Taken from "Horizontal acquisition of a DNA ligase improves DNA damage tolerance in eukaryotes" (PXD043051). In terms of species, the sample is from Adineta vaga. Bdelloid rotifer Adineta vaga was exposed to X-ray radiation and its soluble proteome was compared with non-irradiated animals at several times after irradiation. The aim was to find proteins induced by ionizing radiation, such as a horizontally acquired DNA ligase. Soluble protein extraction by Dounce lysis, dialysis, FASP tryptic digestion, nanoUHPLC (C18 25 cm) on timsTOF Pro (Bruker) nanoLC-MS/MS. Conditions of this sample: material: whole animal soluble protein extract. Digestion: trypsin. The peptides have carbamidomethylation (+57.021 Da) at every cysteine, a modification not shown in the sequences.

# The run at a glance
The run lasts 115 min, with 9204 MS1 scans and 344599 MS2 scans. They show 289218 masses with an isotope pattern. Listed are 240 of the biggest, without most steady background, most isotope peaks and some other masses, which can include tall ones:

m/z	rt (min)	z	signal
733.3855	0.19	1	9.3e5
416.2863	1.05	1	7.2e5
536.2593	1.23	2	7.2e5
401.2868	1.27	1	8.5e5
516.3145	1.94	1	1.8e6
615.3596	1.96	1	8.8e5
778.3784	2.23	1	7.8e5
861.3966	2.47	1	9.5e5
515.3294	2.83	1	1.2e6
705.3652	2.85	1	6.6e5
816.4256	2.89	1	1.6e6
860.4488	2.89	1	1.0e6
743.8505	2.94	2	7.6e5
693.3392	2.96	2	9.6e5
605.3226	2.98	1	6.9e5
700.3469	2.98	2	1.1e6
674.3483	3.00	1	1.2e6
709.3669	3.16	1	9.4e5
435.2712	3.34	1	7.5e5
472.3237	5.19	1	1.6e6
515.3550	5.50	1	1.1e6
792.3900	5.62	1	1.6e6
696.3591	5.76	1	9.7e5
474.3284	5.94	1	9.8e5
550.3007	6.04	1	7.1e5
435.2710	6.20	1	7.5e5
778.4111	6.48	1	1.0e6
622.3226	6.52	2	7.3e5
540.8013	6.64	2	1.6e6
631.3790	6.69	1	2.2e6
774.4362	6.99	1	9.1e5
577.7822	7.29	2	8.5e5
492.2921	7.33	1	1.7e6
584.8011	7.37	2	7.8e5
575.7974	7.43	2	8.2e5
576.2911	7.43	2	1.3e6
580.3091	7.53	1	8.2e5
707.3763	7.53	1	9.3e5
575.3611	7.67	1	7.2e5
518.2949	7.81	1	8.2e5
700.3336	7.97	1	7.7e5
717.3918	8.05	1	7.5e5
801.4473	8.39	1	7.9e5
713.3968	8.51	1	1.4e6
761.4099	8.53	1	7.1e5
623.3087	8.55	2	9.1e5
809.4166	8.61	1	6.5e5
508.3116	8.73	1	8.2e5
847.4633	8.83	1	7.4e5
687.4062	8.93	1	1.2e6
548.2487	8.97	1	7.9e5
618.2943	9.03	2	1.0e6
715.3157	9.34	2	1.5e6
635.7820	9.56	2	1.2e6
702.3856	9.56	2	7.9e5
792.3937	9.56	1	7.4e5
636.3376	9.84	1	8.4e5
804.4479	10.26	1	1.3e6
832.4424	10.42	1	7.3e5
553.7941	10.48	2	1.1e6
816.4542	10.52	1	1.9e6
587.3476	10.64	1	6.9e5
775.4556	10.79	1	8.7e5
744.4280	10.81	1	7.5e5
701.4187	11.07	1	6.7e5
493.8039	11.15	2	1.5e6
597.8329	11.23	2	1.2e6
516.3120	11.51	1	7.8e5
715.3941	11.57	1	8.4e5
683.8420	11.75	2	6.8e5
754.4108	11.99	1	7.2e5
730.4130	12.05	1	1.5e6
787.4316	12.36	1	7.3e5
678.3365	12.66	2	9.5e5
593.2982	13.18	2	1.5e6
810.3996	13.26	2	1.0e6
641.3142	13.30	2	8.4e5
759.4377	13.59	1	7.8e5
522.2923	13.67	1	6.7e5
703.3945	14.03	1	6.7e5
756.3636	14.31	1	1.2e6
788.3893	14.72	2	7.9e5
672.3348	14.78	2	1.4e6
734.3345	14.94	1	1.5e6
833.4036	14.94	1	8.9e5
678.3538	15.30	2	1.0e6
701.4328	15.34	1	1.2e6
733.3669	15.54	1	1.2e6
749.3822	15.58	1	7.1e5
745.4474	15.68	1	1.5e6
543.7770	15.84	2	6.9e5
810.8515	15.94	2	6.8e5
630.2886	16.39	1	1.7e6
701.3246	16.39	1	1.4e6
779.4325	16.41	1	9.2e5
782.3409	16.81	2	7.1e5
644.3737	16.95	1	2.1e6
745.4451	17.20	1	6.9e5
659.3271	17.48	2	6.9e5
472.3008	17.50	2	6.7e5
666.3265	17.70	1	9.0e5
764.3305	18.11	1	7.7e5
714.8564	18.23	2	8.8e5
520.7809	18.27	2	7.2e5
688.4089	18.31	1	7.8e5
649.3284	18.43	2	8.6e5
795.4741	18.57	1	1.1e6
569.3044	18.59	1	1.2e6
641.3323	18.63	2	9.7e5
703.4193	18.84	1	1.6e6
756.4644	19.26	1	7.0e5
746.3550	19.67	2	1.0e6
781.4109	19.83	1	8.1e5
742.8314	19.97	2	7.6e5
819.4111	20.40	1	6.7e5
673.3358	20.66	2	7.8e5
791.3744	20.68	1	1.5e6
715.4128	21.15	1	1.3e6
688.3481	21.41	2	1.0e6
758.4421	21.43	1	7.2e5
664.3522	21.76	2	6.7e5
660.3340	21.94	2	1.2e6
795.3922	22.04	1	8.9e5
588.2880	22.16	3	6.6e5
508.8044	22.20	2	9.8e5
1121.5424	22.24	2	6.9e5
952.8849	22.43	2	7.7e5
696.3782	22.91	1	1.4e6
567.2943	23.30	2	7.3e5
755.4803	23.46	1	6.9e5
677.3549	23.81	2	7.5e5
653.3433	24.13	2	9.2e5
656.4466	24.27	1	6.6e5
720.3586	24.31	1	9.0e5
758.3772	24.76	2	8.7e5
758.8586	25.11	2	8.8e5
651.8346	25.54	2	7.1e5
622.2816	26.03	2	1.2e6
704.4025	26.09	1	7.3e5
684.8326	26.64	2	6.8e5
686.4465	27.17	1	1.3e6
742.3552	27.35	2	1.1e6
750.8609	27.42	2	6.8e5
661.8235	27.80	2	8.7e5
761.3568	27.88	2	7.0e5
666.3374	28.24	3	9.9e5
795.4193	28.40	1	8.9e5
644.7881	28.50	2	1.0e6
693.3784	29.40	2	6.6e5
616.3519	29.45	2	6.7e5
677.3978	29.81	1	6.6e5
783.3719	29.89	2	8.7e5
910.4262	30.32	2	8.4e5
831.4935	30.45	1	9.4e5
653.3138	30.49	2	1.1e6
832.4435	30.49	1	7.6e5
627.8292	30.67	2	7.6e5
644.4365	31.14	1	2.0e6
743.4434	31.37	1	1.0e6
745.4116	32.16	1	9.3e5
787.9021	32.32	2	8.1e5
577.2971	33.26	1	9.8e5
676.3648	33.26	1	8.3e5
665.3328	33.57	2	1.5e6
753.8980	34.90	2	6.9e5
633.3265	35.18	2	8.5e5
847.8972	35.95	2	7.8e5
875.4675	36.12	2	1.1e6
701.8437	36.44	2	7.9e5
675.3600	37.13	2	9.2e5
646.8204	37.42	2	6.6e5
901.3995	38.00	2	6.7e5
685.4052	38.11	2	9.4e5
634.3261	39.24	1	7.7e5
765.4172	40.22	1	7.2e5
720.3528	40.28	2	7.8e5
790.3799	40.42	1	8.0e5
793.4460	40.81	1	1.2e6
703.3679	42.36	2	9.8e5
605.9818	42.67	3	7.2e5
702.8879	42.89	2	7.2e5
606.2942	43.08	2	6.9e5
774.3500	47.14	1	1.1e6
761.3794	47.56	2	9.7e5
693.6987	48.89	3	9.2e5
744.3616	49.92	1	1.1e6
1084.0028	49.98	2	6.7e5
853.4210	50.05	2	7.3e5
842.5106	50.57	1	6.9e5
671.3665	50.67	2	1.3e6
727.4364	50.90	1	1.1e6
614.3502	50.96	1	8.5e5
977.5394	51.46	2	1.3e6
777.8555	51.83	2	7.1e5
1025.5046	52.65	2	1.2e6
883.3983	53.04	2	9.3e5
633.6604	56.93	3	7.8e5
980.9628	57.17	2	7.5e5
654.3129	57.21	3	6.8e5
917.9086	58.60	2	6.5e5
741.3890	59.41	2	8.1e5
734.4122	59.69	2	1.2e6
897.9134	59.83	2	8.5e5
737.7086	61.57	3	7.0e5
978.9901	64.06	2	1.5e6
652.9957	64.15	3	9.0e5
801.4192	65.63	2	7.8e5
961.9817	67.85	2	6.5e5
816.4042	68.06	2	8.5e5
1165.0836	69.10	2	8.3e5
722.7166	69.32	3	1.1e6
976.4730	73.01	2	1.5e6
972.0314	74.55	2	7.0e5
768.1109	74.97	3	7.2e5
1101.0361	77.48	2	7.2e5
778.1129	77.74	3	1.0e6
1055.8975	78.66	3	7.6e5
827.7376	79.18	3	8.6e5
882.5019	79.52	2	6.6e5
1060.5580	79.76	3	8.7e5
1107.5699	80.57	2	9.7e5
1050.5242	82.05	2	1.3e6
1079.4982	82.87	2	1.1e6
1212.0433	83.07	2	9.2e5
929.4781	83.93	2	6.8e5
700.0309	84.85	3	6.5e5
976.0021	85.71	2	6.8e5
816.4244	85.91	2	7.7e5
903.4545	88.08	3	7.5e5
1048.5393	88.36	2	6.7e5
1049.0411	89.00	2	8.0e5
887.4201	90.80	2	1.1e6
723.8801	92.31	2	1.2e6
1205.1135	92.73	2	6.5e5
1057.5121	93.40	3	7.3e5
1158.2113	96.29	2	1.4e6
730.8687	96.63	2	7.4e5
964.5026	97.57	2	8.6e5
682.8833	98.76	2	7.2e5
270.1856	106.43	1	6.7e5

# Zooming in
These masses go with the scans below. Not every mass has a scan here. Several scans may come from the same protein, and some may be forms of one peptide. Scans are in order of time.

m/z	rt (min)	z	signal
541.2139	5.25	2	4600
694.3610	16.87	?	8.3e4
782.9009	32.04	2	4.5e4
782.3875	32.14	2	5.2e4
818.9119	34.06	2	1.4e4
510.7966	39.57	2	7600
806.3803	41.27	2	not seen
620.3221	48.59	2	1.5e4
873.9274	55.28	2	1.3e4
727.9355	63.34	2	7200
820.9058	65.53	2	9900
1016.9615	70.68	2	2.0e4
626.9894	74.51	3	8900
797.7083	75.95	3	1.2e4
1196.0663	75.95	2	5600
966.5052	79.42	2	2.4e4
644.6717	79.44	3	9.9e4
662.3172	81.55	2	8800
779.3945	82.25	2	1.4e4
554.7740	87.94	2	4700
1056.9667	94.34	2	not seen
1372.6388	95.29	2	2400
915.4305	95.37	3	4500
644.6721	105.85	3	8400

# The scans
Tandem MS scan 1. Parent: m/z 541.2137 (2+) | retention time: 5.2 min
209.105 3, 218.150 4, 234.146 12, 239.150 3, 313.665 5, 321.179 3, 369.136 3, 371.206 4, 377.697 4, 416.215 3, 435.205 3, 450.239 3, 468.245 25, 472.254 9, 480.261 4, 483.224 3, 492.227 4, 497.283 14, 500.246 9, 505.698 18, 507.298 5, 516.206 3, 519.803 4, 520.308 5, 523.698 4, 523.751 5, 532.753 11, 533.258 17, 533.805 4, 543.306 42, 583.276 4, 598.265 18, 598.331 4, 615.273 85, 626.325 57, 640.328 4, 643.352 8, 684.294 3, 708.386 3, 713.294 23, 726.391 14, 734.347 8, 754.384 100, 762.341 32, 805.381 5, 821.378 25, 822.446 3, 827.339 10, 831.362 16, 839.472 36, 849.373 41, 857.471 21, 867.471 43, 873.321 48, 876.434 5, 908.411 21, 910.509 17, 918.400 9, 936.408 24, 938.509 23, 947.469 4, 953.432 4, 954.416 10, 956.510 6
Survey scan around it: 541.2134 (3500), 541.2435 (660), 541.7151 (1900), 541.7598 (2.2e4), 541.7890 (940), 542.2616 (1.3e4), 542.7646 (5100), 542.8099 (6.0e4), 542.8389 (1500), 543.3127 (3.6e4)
Interpretation: AHCDYMER, probability 90%
Protein: Uncharacterized protein (EDS130_LOCUS2613, A0A813PLU3, Adineta ricciae)
What each peak is: 873.321 is y6; 713.294 is y5; 505.698 is y7(2+); 598.265 is y4; 209.105 is b2; 369.136 is b3; 435.205 is y3

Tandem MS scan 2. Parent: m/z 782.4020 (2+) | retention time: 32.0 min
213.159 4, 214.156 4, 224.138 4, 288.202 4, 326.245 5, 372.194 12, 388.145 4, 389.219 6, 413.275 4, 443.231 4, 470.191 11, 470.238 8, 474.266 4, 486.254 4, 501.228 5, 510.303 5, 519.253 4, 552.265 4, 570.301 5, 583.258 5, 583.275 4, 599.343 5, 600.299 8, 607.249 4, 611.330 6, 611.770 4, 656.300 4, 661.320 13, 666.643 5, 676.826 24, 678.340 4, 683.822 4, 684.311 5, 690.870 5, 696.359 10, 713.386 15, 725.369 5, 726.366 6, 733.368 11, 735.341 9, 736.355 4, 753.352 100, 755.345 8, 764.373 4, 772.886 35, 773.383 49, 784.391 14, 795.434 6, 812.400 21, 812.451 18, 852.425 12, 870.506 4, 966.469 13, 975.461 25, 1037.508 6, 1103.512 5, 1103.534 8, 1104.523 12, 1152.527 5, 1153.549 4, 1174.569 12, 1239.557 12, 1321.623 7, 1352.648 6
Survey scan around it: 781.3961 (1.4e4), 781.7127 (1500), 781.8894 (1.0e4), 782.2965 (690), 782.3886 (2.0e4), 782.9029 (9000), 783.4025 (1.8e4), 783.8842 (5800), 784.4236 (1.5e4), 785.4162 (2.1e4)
Interpretation: VILSNANVPGEGEHK, probability 90%
Protein: 5'-3' exoribonuclease (JYZ213_LOCUS3700, A0A813QSE7, Adineta steineri)
What each peak is: 753.352 is y7; 966.469 is y9; 852.425 is y8; 470.191 is int(PGEGE); 735.341 is y7-H2O; 470.238 is y4; 1037.508 is y10; 326.245 is b3; 213.159 is b2; 656.300 is y6; 413.275 is b4; 607.249 is int(PGEGEH); 519.253 is y10(2+)

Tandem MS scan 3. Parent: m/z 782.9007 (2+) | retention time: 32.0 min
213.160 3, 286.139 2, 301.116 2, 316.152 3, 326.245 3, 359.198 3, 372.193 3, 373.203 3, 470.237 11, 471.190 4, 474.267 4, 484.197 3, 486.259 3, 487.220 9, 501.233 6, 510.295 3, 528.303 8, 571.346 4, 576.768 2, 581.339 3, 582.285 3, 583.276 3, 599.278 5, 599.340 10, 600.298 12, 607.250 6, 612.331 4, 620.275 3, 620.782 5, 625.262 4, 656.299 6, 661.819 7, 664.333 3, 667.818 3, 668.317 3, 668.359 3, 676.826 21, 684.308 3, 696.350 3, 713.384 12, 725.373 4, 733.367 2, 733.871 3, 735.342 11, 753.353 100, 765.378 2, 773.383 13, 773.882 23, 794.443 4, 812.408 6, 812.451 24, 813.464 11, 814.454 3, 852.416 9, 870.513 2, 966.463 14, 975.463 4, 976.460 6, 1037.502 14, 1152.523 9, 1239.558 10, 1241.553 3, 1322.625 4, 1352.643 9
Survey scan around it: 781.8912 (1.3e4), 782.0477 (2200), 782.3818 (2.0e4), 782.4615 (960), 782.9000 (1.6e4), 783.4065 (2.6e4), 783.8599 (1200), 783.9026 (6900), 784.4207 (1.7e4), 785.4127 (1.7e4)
Compared with scan 2, the neutral mass is about 1.00 Da heavier. Shared peaks include that scan's b2, b3, y4, y6, y7, y8, y9 and y10.
Interpretation: VILSN(+0.98)ANVPGEGEHK, probability 99%
Protein: 5'-3' exoribonuclease (JYZ213_LOCUS3700, A0A813QSE7, Adineta steineri)
What each peak is: 753.353 is y7; 812.451 is b8; 676.826 is y13(2+); 1037.502 is y10; 966.463 is y9; 713.384 is b7; 735.342 is y7-H2O; 470.237 is y4; 1239.558 is y12; 599.340 is b6; 1352.643 is y13; 852.416 is y8; 1152.523 is y11; 528.303 is b5; 607.250 is int(PGEGEH); 656.299 is y6; 599.278 is y5; 794.443 is b8-H2O; 571.346 is a6; 733.871 is y14(2+) iso1; 213.160 is b2; 326.245 is b3; 668.317 is y13-NH3(2+); 696.350 is b7-NH3; 510.295 is b5-H2O; 316.152 is int(LSN(+0.98)); 667.818 is y13-H2O(2+); 576.768 is y11(2+); 733.367 is y14(2+); 301.116 is int(N(+0.98)AN)

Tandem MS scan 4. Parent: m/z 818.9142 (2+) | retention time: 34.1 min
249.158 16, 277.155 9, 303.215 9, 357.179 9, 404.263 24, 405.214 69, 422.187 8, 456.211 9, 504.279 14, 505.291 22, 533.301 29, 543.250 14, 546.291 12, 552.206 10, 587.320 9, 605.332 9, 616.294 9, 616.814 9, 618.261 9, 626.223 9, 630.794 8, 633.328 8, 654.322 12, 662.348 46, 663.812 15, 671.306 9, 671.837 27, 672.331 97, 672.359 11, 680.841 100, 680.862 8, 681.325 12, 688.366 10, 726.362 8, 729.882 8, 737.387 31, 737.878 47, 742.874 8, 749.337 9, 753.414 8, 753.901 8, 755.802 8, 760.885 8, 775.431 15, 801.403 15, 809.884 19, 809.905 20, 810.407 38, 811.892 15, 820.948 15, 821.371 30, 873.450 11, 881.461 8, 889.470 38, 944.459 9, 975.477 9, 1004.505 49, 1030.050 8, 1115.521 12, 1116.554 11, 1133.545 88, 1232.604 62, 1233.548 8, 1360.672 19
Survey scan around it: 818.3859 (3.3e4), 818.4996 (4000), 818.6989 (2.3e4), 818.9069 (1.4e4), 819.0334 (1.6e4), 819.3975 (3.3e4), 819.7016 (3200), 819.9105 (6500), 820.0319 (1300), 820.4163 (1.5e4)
Interpretation: YLQVEDNLEETKR, probability 99%
Protein: Uncharacterized protein (EDS130_LOCUS2613, A0A813PLU3, Adineta ricciae)
What each peak is: 680.841 is y11(2+); 672.331 is y11-NH3(2+); 1133.545 is y9; 405.214 is b3; 1232.604 is y10; 1004.505 is y8; 662.348 is y5; 889.470 is y7; 810.407 is p-NH3(2+); 737.387 is y12(2+); 533.301 is y4; 671.837 is y11-H2O(2+); 404.263 is y3; 809.905 is p-H2O(2+); 1360.672 is y11; 249.158 is a2; 775.431 is y6; 504.279 is b4; 1115.521 is y9-H2O; 303.215 is y2; 975.477 is b8; 616.814 is y10(2+); 616.294 is b5-NH3; 605.332 is a5; 277.155 is b2; 357.179 is int(QVE); 633.328 is b5; 1233.548 is b10

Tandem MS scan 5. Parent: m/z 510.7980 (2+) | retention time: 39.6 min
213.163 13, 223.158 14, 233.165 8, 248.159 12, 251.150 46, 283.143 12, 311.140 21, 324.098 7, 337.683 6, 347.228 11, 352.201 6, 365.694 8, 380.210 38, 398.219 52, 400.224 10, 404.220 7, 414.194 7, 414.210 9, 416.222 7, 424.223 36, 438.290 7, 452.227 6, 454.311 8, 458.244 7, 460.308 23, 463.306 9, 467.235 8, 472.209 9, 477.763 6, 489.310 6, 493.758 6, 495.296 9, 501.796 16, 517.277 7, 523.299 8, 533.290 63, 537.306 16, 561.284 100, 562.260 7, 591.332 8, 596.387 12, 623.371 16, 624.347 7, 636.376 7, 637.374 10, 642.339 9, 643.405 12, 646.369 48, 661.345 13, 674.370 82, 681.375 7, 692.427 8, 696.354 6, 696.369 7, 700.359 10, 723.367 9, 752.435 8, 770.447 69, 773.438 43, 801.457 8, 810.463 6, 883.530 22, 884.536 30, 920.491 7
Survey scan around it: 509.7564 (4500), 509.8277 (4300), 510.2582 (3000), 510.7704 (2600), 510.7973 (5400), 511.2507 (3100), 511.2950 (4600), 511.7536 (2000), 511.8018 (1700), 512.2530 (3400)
Interpretation: HIFYLVTK, probability 99%
Protein: Macro domain-containing protein (VCS650_LOCUS23536, A0A814TPQ9, Adineta steineri)
What each peak is: 561.284 is b4; 674.370 is b5; 770.447 is y6; 533.290 is a4; 398.219 is b3; 646.369 is a5; 251.150 is b2; 773.438 is b6; 380.210 is b3-H2O; 424.223 is int(IFY); 460.308 is y4; 883.530 is y7; 311.140 is int(FY); 623.371 is y5; 501.796 is p-H2O(2+); 537.306 is int(IFYL); 223.158 is a2; 248.159 is y2; 283.143 is int(FY-CO); 347.228 is y3; 752.435 is y6-H2O; 337.683 is b5(2+)

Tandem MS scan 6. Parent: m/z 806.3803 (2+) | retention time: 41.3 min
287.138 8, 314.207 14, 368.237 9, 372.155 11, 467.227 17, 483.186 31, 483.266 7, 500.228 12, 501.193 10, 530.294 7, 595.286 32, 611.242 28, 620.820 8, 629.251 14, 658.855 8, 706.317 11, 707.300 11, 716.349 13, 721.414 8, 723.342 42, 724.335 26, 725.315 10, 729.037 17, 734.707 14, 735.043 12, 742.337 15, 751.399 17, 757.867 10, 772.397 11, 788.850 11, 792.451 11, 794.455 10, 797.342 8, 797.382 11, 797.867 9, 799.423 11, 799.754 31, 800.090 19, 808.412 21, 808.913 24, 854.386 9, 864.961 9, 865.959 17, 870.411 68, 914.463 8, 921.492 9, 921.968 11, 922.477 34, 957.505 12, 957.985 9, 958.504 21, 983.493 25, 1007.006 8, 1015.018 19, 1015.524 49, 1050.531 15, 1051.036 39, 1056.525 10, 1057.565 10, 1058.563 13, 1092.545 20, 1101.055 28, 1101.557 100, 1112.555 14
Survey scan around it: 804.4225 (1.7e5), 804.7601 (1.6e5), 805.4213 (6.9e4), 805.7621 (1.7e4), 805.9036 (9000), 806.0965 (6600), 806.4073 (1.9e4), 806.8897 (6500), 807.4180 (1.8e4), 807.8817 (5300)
Interpretation: EQNEQLFQQYER, probability 99%
Protein: Uncharacterized protein (EDS130_LOCUS2613, A0A813PLU3, Adineta ricciae)
What each peak is: 870.411 is y6; 723.342 is y5; 595.286 is y4; 483.186 is b4-H2O; 611.242 is b5-H2O; 983.493 is y7; 467.227 is y3; 742.337 is b6; 629.251 is b5; 372.155 is b3; 706.317 is y5-NH3; 501.193 is b4; 725.315 is b6-NH3; 797.867 is p-NH3(2+); 287.138 is y2-NH3

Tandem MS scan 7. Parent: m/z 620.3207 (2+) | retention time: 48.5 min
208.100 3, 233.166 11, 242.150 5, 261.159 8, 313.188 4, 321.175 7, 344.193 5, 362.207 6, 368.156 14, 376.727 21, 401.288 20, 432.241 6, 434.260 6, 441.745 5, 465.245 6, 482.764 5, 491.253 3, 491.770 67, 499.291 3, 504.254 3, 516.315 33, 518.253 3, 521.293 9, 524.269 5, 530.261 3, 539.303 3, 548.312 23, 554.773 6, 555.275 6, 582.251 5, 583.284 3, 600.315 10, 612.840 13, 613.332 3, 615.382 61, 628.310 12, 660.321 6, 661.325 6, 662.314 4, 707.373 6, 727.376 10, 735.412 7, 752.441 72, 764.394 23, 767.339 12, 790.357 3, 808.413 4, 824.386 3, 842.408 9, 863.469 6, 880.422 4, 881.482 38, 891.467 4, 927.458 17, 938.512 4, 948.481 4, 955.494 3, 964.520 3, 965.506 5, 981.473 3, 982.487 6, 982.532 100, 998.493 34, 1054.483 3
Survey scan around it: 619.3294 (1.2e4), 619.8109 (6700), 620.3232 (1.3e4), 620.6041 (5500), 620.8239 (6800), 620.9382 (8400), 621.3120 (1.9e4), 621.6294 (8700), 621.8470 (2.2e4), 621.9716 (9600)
Interpretation: LQAYGWSLSSK, probability 95%
Protein: Uncharacterized protein (EDS130_LOCUS2613, A0A813PLU3, Adineta ricciae)
What each peak is: 998.493 is y9; 764.394 is y7; 927.458 is y8; 521.293 is y5; 321.175 is y3; 555.275 is y10-H2O(2+) iso1; 554.773 is y10-H2O(2+); 707.373 is y6; 434.260 is y4; 242.150 is b2; 313.188 is b3; 981.473 is y9-NH3

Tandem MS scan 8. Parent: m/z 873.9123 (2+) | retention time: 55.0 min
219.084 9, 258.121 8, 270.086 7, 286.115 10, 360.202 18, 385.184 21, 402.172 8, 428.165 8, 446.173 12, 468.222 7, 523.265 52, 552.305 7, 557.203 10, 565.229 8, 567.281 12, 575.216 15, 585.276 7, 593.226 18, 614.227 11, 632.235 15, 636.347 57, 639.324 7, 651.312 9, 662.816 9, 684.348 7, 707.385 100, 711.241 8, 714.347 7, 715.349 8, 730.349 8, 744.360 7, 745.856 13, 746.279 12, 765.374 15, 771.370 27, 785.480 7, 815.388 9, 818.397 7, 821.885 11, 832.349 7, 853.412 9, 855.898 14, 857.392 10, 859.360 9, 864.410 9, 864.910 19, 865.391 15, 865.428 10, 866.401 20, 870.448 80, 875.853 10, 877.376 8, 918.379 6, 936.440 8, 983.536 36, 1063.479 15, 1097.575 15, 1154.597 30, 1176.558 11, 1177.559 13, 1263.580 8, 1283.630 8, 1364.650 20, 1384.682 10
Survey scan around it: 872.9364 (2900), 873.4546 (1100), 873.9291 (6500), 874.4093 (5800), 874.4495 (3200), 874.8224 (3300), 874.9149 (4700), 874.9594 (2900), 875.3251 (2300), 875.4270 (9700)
Interpretation: SMGSTEGNLYALYNAR, probability 99%
Protein: Histidine decarboxylase (EDS130_LOCUS44128, A0A815SFA2, Adineta ricciae)
What each peak is: 707.385 is y6; 870.448 is y7; 636.347 is y5; 523.265 is y4; 983.536 is y8; 1154.597 is y10; 864.910 is p-H2O(2+); 593.226 is b6; 360.202 is y3; 1097.575 is y9; 865.391 is p-NH3(2+); 575.216 is b6-H2O; 632.235 is b7-H2O; 746.279 is b8-H2O; 446.173 is b5-H2O; 821.885 is y15-NH3(2+); 1384.682 is y12; 859.360 is b9-H2O; 853.412 is y7-NH3; 219.084 is b2; 1283.630 is y11; 877.376 is b9; 565.229 is a6

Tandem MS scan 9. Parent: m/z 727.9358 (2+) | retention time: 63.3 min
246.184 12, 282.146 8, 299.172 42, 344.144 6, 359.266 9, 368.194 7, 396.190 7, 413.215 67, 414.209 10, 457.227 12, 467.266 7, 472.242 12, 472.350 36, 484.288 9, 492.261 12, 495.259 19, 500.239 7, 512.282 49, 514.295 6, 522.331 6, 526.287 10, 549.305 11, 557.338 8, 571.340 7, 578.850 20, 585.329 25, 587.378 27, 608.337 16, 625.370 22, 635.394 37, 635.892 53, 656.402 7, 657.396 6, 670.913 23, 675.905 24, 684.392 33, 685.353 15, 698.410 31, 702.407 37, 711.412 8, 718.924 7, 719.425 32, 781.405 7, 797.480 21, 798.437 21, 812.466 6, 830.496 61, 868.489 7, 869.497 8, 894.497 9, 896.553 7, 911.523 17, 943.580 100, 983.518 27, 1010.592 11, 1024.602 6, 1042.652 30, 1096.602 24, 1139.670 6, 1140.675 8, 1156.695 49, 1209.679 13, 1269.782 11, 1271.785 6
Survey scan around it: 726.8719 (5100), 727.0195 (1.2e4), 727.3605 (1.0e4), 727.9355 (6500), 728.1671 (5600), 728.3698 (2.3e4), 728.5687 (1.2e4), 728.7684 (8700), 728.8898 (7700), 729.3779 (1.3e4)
Interpretation: NALNVLKDDLLVK, probability 99%
Protein: a variant or close relative of Uncharacterized protein (EDS130_LOCUS2613, A0A813PLU3, Adineta ricciae)
What each peak is: 943.580 is y8; 413.215 is b4; 830.496 is y7; 635.892 is y11(2+) iso1; 512.282 is b5; 1156.695 is y10; 299.172 is b3; 702.407 is y6; 635.394 is y11(2+); 472.350 is y4; 684.392 is y6-H2O; 719.425 is p-NH3(2+); 1042.652 is y9; 983.518 is b9; 587.378 is y5; 1096.602 is b10; 670.913 is y12(2+); 625.370 is b6; 578.850 is y10(2+); 495.259 is b5-NH3; 608.337 is b6-NH3; 1209.679 is b11; 457.227 is int(DDLL); 246.184 is y2; 492.261 is b9(2+); 472.242 is int(LKDD); 1269.782 is y11; 359.266 is y3; 484.288 is a5; 282.146 is b3-NH3; 1140.675 is y10-NH3 iso1; 868.489 is b8; 718.924 is p-H2O(2+); 396.190 is b4-NH3; 344.144 is int(DDL); 1139.670 is y10-NH3

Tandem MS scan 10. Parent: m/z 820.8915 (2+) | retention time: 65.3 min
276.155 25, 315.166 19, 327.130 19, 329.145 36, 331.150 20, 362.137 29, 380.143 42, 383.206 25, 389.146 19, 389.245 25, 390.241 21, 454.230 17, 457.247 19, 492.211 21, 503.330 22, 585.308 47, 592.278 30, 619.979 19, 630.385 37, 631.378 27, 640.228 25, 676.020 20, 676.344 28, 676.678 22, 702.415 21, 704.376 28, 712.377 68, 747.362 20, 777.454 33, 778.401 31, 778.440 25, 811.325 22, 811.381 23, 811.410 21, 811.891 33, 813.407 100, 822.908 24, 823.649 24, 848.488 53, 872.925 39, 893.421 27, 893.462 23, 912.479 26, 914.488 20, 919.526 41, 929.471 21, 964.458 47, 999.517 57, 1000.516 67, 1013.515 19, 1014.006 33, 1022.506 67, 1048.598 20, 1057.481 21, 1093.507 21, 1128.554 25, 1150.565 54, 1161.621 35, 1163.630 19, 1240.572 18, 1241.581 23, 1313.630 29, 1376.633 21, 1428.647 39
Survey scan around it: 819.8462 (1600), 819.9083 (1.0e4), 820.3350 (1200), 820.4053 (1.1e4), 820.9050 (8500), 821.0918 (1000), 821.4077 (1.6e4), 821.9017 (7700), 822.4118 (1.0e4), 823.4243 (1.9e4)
Interpretation: WTLFEADTASASDVK, probability 90%
Protein: Uncharacterized protein (EDS130_LOCUS2613, A0A813PLU3, Adineta ricciae)
What each peak is: 964.458 is b8; 811.891 is p-H2O(2+); 778.401 is y8; 893.421 is y9; 383.206 is b3-H2O; 1241.581 is y12 iso1; 1093.507 is y11; 1240.572 is y12
Another precursor seems to contribute: SNIYNQAAFQIEIK, 2+, precursor 819.93. Ions: 315.166 is b3; 389.245 is y3; 592.278 is b5; 630.385 is y5; 777.454 is y6; 848.488 is y7; 919.526 is y8

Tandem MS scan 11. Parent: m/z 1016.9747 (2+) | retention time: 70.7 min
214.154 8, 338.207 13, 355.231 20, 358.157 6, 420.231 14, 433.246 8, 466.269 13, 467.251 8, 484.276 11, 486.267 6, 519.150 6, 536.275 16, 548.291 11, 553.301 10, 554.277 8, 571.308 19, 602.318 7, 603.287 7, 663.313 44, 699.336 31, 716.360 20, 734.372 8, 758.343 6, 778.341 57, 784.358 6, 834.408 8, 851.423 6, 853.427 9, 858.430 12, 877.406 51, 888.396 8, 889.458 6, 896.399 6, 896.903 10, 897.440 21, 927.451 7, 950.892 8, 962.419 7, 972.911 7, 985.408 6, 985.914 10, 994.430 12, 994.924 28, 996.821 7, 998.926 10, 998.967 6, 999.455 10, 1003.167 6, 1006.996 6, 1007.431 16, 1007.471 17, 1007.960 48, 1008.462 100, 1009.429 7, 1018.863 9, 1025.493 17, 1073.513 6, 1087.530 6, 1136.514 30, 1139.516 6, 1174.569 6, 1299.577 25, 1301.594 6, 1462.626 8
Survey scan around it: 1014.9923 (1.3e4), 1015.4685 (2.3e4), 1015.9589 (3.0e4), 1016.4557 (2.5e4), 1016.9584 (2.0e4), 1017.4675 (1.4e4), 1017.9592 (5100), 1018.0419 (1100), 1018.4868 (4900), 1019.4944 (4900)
Interpretation: QLIESYYQMVDDQCLK, probability 99%
Protein: Uncharacterized protein (EDS130_LOCUS2613, A0A813PLU3, Adineta ricciae)
What each peak is: 1008.462 is y8; 778.341 is y6; 877.406 is y7; 1007.960 is p-H2O(2+); 663.313 is y5; 1136.514 is y9; 1299.577 is y10; 897.440 is b7; 355.231 is b3; 716.360 is b6-H2O; 571.308 is b5; 1025.493 is b8; 1007.471 is b8-H2O; 420.231 is y3; 338.207 is b3-NH3; 466.269 is b4-H2O; 484.276 is b4; 548.291 is y4; 896.903 is y14(2+) iso1; 553.301 is b5-H2O; 734.372 is b6; 1462.626 is y11; 467.251 is b4-NH3; 554.277 is b5-NH3; 214.154 is a2; 1139.516 is b9-NH3; 896.399 is y14(2+); 519.150 is int(DDQC)

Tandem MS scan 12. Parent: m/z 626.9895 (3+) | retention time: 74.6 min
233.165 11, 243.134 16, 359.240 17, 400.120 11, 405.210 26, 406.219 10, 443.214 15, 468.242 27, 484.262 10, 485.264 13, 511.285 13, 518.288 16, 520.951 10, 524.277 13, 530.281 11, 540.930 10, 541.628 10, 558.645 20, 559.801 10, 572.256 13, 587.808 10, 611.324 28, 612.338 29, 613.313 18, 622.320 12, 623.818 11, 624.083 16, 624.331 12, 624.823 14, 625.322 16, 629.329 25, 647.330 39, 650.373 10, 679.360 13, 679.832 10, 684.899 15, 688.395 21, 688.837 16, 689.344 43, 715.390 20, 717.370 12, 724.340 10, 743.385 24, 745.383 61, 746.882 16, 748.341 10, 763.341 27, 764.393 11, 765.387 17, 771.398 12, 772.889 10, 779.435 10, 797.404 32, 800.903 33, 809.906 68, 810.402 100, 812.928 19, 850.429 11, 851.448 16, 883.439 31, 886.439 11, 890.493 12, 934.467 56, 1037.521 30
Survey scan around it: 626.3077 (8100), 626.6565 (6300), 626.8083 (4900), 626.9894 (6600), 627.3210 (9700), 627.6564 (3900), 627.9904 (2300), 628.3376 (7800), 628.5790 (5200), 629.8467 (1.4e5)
Interpretation: LFELEEAIHWHDALR, probability 99%
Protein: Uncharacterized protein (EDS130_LOCUS2613, A0A813PLU3, Adineta ricciae)
What each peak is: 810.402 is y13(2+) iso1; 809.906 is y13(2+); 745.383 is y12(2+); 934.467 is y7; 800.903 is y13-H2O(2+); 797.404 is y6; 883.439 is y14(2+); 611.324 is y5; 359.240 is y3; 688.837 is y11(2+); 443.214 is int(LEEA); 524.277 is y8(2+); 233.165 is a2; 679.832 is y11-H2O(2+); 559.801 is y9(2+)

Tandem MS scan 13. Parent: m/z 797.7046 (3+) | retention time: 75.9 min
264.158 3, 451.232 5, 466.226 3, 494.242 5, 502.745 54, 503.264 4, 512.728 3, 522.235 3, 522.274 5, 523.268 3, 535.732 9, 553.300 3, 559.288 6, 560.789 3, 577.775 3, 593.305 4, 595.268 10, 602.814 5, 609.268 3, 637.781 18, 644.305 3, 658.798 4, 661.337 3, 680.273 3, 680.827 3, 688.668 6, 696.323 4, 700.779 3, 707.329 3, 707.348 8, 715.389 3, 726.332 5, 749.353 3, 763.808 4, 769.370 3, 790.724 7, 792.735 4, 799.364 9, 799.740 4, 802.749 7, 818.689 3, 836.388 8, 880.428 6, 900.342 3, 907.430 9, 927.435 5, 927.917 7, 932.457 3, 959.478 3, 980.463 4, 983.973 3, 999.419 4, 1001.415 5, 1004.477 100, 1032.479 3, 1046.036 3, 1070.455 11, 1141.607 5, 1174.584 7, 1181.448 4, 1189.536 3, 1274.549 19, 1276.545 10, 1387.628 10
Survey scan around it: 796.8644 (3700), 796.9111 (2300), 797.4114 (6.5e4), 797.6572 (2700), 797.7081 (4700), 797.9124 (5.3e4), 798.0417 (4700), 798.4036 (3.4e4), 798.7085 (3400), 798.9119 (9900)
Interpretation: VIHCMGWDAFGLPAENAAFER, probability 99%
Protein: leucine--tRNA ligase (EDS130_LOCUS2330, A0A813PJX1, Adineta ricciae)
What each peak is: 1004.477 is y9; 502.745 is y9(2+); 1274.549 is b11; 637.781 is b11(2+); 1070.455 is b9; 1387.628 is b12; 535.732 is b9(2+); 907.430 is y8; 836.388 is y7; 707.348 is y6; 1174.584 is y11; 559.288 is y10(2+); 451.232 is y3; 522.274 is y4; 593.305 is y5; 999.419 is b8; 661.337 is y12(2+); 609.268 is b10(2+); 769.370 is b14-H2O(2+)

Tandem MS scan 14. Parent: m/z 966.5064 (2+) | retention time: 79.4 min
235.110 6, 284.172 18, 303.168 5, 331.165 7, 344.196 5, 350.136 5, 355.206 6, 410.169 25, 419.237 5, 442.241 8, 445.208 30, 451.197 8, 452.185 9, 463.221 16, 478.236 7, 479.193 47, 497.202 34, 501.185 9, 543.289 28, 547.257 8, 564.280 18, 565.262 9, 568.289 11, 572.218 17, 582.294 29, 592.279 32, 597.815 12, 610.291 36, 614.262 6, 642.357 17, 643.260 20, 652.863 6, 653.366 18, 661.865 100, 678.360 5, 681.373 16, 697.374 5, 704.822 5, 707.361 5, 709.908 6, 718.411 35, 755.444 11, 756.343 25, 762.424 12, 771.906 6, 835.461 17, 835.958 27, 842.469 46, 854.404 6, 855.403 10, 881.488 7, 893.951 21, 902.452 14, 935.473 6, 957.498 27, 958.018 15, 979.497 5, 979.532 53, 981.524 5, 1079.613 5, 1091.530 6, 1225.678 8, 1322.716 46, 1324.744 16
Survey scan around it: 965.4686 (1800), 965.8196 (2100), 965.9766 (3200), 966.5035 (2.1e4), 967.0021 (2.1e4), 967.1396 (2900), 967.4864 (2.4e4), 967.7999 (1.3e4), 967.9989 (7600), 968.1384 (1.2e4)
Interpretation: FDFSLPFVHSIVTSAHK, probability 99%
Protein: Histidine decarboxylase (EDS130_LOCUS44128, A0A815SFA2, Adineta ricciae)
What each peak is: 661.865 is y12(2+); 979.532 is y9; 479.193 is b4-H2O; 842.469 is y8; 1322.716 is y12; 610.291 is b5; 718.411 is y13(2+); 497.202 is b4; 592.279 is b5-H2O; 582.294 is a5; 543.289 is y5; 835.958 is y15(2+) iso1; 957.498 is p-H2O(2+); 410.169 is b3; 284.172 is y2; 835.461 is y15(2+); 642.357 is y6; 463.221 is int(DFSL); 681.373 is int(PFVHSI); 568.289 is int(PFVHS); 755.444 is y7; 442.241 is y4; 1225.678 is y11; 854.404 is b7; 235.110 is a2; 355.206 is y3; 935.473 is b8-H2O; 652.863 is y12-H2O(2+); 350.136 is int(DFS); 344.196 is int(PFV)

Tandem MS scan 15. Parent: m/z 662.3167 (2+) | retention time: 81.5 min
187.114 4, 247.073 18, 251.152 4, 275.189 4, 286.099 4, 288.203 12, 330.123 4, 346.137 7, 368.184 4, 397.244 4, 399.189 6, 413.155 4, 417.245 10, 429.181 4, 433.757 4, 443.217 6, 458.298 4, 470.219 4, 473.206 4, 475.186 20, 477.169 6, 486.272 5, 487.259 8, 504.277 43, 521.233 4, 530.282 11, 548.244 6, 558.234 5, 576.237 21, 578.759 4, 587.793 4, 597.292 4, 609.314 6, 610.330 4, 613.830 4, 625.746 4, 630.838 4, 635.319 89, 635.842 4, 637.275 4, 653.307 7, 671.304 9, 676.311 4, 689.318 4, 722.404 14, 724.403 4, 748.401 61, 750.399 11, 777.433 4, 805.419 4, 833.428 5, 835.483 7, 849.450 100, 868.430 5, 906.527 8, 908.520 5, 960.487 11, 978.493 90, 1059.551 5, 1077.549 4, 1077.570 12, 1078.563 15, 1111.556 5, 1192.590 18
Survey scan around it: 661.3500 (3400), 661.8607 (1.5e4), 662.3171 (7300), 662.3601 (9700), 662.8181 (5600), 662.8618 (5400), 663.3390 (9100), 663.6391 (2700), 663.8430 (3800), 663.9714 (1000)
Interpretation: MDVETLM(+15.99)AELR, probability 99%
Protein: leucine--tRNA ligase (EDS130_LOCUS2330, A0A813PJX1, Adineta ricciae)
What each peak is: 849.450 is y7; 978.493 is y8; 635.319 is y5; 748.401 is y6; 576.237 is b5; 475.186 is b4; 247.073 is b2; 1192.590 is y10; 288.203 is y2; 1077.570 is y9; 960.487 is y8-H2O; 530.282 is y9-H2O(2+); 417.245 is y3; 671.304 is b6-H2O; 653.307 is p-H2O(2+); 1059.551 is y9-H2O; 587.793 is y10-H2O(2+); 689.318 is b6

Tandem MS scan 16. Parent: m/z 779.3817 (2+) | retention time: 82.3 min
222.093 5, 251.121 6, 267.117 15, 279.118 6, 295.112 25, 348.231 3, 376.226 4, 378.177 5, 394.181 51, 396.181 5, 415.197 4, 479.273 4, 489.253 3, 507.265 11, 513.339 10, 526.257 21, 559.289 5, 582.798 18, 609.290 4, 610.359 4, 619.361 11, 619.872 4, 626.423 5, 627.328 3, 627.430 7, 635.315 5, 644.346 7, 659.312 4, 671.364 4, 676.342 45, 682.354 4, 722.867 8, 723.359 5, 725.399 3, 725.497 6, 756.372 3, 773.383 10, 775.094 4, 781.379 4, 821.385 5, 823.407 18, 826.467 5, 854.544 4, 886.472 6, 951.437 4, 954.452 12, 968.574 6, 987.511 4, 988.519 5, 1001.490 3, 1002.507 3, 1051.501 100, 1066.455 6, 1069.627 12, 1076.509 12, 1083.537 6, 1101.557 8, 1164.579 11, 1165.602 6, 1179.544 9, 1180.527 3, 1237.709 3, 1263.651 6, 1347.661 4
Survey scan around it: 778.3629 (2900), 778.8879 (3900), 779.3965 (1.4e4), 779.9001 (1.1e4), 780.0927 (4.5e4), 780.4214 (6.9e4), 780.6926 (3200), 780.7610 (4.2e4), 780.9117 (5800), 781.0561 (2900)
Interpretation: MYVLPMFPYPSGR, probability 99%
Protein: leucine--tRNA ligase (EDS130_LOCUS2330, A0A813PJX1, Adineta ricciae)
What each peak is: 1051.501 is y9; 394.181 is b3; 676.342 is y6; 295.112 is b2; 526.257 is y9(2+); 582.798 is y10(2+); 823.407 is y7; 267.117 is a2; 954.452 is y8; 1164.579 is y10; 507.265 is b4; 251.121 is int(MF-CO); 279.118 is int(MF); 1263.651 is y11; 659.312 is y6-NH3; 376.226 is int(YVL); 479.273 is a4; 489.253 is b4-H2O

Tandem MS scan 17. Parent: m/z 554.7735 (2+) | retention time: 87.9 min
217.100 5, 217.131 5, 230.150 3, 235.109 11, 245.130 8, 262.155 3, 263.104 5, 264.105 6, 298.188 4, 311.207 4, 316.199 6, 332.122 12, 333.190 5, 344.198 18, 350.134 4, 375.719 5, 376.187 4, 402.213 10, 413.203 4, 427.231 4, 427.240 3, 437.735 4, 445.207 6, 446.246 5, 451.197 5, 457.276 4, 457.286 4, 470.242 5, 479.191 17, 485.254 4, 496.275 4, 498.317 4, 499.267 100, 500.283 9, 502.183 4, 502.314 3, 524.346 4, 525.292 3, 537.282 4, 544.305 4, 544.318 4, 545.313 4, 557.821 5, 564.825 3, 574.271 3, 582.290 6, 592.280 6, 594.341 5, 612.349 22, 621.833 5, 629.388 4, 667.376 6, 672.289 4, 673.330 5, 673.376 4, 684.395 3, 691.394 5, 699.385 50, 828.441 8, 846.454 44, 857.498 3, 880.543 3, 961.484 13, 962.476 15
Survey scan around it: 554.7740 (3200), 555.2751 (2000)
Interpretation: FDFSLPFVH, probability 99%
Protein: Histidine decarboxylase (EDS130_LOCUS44128, A0A815SFA2, Adineta ricciae)
What each peak is: 499.267 is y4; 699.385 is y6; 846.454 is y7; 612.349 is y5; 344.198 is int(PFV); 479.191 is b4-H2O; 961.484 is y8; 235.109 is a2; 402.213 is y3; 245.130 is int(PF); 828.441 is y7-H2O; 592.280 is b5-H2O; 263.104 is b2; 350.134 is int(DFS); 457.286 is int(LPFV)

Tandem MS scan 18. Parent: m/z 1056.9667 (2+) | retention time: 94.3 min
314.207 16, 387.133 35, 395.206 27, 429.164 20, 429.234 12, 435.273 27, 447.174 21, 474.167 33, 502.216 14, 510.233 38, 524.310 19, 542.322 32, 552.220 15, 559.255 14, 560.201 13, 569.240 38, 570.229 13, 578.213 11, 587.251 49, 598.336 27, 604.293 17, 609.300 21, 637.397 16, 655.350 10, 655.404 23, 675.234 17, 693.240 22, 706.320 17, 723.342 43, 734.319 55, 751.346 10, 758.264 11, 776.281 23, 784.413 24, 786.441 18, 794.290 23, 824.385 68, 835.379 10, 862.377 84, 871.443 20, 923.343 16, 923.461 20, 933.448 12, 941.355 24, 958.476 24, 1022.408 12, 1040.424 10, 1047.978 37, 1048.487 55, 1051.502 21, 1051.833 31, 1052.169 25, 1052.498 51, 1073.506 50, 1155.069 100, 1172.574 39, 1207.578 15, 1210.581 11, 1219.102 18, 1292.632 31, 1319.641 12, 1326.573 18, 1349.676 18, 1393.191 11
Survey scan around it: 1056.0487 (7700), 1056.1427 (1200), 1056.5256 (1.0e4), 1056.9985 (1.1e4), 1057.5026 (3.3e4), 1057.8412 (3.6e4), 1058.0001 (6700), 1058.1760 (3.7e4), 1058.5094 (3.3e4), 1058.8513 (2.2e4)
Interpretation: ETDTMDTFVDSSWYFLR, probability 99%
Protein: leucine--tRNA ligase (EDS130_LOCUS2330, A0A813PJX1, Adineta ricciae)
What each peak is: 1073.506 is y8; 1172.574 is y9; 598.336 is y4; 435.273 is y3; 784.413 is y5; 941.355 is b8; 958.476 is y7; 776.281 is b7-H2O; 794.290 is b7; 693.240 is b6; 447.174 is b4; 871.443 is y6; 429.164 is b4-H2O; 675.234 is b6-H2O; 923.343 is b8-H2O; 560.201 is b5-H2O; 1319.641 is y10; 1022.408 is b9-H2O; 578.213 is b5; 1040.424 is b9
Another precursor seems to contribute: CPESLFQPSFLGMEVAGIHETTFNSIMK, 3+, precursor 1057.51. Ions: 387.133 is b3; 474.167 is b4; 587.251 is b5; 734.319 is b6; 862.377 is b7; 1207.578 is y10

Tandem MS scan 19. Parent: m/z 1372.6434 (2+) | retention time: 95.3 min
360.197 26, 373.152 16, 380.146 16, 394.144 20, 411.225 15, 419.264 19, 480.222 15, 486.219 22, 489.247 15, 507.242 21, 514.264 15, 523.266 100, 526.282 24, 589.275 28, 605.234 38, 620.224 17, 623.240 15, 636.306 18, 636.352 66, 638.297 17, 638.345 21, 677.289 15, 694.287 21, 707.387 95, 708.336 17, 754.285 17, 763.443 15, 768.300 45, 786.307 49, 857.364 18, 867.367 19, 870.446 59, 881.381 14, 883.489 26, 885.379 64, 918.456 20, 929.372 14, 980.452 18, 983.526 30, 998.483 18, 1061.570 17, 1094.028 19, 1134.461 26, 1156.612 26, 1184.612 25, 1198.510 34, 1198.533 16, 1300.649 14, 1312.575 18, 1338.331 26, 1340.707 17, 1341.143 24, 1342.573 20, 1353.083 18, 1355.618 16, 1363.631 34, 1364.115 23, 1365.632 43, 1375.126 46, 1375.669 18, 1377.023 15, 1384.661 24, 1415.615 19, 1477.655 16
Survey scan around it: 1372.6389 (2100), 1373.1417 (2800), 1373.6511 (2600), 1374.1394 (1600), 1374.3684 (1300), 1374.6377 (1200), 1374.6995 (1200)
Against scan 8, this peptide measures about 997.46 Da heavier. Recurring here: that scan's y3, y4, y5, y6, y7, y8 and y12.
Interpretation: ESYWGYVLSMGSTEGNLYALYNAR, probability 90%
Protein: Histidine decarboxylase (EDS130_LOCUS44128, A0A815SFA2, Adineta ricciae)
What each peak is: 523.266 is y4; 707.387 is y6; 636.352 is y5; 885.379 is b7; 870.446 is y7; 786.307 is b6; 768.300 is b6-H2O; 605.234 is b5-H2O; 1363.631 is p-H2O(2+); 983.526 is y8; 360.197 is y3; 1384.661 is y12; 1364.115 is p-NH3(2+); 1342.573 is b12-H2O; 867.367 is b7-H2O; 980.452 is b8-H2O; 380.146 is b3; 1198.533 is b10-H2O; 623.240 is b5

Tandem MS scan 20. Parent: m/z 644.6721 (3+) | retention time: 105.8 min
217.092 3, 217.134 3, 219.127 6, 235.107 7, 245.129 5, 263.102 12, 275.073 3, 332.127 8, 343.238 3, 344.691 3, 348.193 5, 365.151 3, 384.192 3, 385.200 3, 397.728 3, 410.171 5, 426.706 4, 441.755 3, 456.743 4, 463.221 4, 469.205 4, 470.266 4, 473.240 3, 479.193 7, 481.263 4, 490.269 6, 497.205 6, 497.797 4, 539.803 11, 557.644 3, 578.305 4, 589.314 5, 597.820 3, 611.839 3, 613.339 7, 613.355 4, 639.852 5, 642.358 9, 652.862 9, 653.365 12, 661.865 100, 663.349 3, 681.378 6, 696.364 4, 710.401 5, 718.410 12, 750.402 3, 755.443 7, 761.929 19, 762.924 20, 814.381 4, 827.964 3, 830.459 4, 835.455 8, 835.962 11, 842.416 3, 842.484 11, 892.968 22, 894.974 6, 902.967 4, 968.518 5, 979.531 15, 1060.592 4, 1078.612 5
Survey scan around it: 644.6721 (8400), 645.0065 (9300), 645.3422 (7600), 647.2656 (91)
The same neutral mass as scan 14, in a different charge state, but 26 min later. Recurring here: that scan's b4, y6, y7, y8, y9, y12(2+), y13(2+) and y15(2+).
Interpretation: FDFSLPFVHSIVTSAHK, probability 99%
Protein: Histidine decarboxylase (EDS130_LOCUS44128, A0A815SFA2, Adineta ricciae)
What each peak is: 661.865 is y12(2+); 892.968 is y16(2+); 761.929 is y14(2+); 979.531 is y9; 653.365 is y12-H2O(2+) iso1; 718.410 is y13(2+); 263.102 is b2; 842.484 is y8; 835.962 is y15(2+) iso1; 539.803 is y10(2+); 642.358 is y6; 652.862 is y12-H2O(2+); 835.455 is y15(2+); 479.193 is b4-H2O; 755.443 is y7; 235.107 is a2; 613.339 is y11(2+); 490.269 is y9(2+); 497.205 is b4; 245.129 is int(PF); 410.171 is b3; 1078.612 is y10; 348.193 is int(FSL); 481.263 is y9-H2O(2+); 463.221 is int(DFSL); 1060.592 is y10-H2O; 217.134 is int(PF-CO)

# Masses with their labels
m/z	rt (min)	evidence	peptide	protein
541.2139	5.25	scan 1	AHCDYMER	Uncharacterized protein (A0A813PLU3)
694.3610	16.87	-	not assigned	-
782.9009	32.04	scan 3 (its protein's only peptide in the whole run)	VILSN(+0.98)ANVPGEGEHK	5'-3' exoribonuclease (A0A813QSE7) (rests on one peptide)
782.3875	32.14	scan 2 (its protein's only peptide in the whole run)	VILSNANVPGEGEHK	5'-3' exoribonuclease (A0A813QSE7) (rests on one peptide)
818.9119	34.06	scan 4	YLQVEDNLEETKR	Uncharacterized protein (A0A813PLU3)
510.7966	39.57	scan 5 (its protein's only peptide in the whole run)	HIFYLVTK	Macro domain-containing protein (A0A814TPQ9) (rests on one peptide)
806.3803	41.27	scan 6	EQNEQLFQQYER	Uncharacterized protein (A0A813PLU3)
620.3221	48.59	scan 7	LQAYGWSLSSK	Uncharacterized protein (A0A813PLU3)
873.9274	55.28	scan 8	SMGSTEGNLYALYNAR	Histidine decarboxylase (A0A815SFA2)
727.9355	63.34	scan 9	NALNVLKDDLLVK	a variant or close relative of Uncharacterized protein (A0A813PLU3)
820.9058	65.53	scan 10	WTLFEADTASASDVK	Uncharacterized protein (A0A813PLU3)
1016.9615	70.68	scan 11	QLIESYYQMVDDQCLK	Uncharacterized protein (A0A813PLU3)
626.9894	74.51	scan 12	LFELEEAIHWHDALR	Uncharacterized protein (A0A813PLU3)
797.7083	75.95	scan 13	VIHCMGWDAFGLPAENAAFER	leucine--tRNA ligase (A0A813PJX1)
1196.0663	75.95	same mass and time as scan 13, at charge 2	VIHCMGWDAFGLPAENAAFER	leucine--tRNA ligase (A0A813PJX1)
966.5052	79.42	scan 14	FDFSLPFVHSIVTSAHK	Histidine decarboxylase (A0A815SFA2)
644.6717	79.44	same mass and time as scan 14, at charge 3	FDFSLPFVHSIVTSAHK	Histidine decarboxylase (A0A815SFA2)
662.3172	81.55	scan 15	MDVETLM(+15.99)AELR	leucine--tRNA ligase (A0A813PJX1)
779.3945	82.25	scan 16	MYVLPMFPYPSGR	leucine--tRNA ligase (A0A813PJX1)
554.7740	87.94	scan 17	FDFSLPFVH	Histidine decarboxylase (A0A815SFA2)
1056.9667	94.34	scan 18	ETDTMDTFVDSSWYFLR	leucine--tRNA ligase (A0A813PJX1)
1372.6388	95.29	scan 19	ESYWGYVLSMGSTEGNLYALYNAR	Histidine decarboxylase (A0A815SFA2)
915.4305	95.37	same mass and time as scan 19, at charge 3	ESYWGYVLSMGSTEGNLYALYNAR	Histidine decarboxylase (A0A815SFA2)
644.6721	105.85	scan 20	FDFSLPFVHSIVTSAHK	Histidine decarboxylase (A0A815SFA2)

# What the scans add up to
- Scans 1, 4, 6, 7, 9, 10, 11 and 12: 8 peptides of Uncharacterized protein (EDS130_LOCUS2613, A0A813PLU3, Adineta ricciae) or of its close relatives.
- Scans 8, 14, 17, 19 and 20: 4 peptides of Histidine decarboxylase (EDS130_LOCUS44128, A0A815SFA2, Adineta ricciae). These scans cover residues 131-154 and 348-364 of its 530 residues.
- Scans 13, 15, 16 and 18: 4 peptides of leucine--tRNA ligase (EDS130_LOCUS2330, A0A813PJX1, Adineta ricciae). These scans cover residues 56-68, 94-114, 779-789 and 878-894 of its 1294 residues.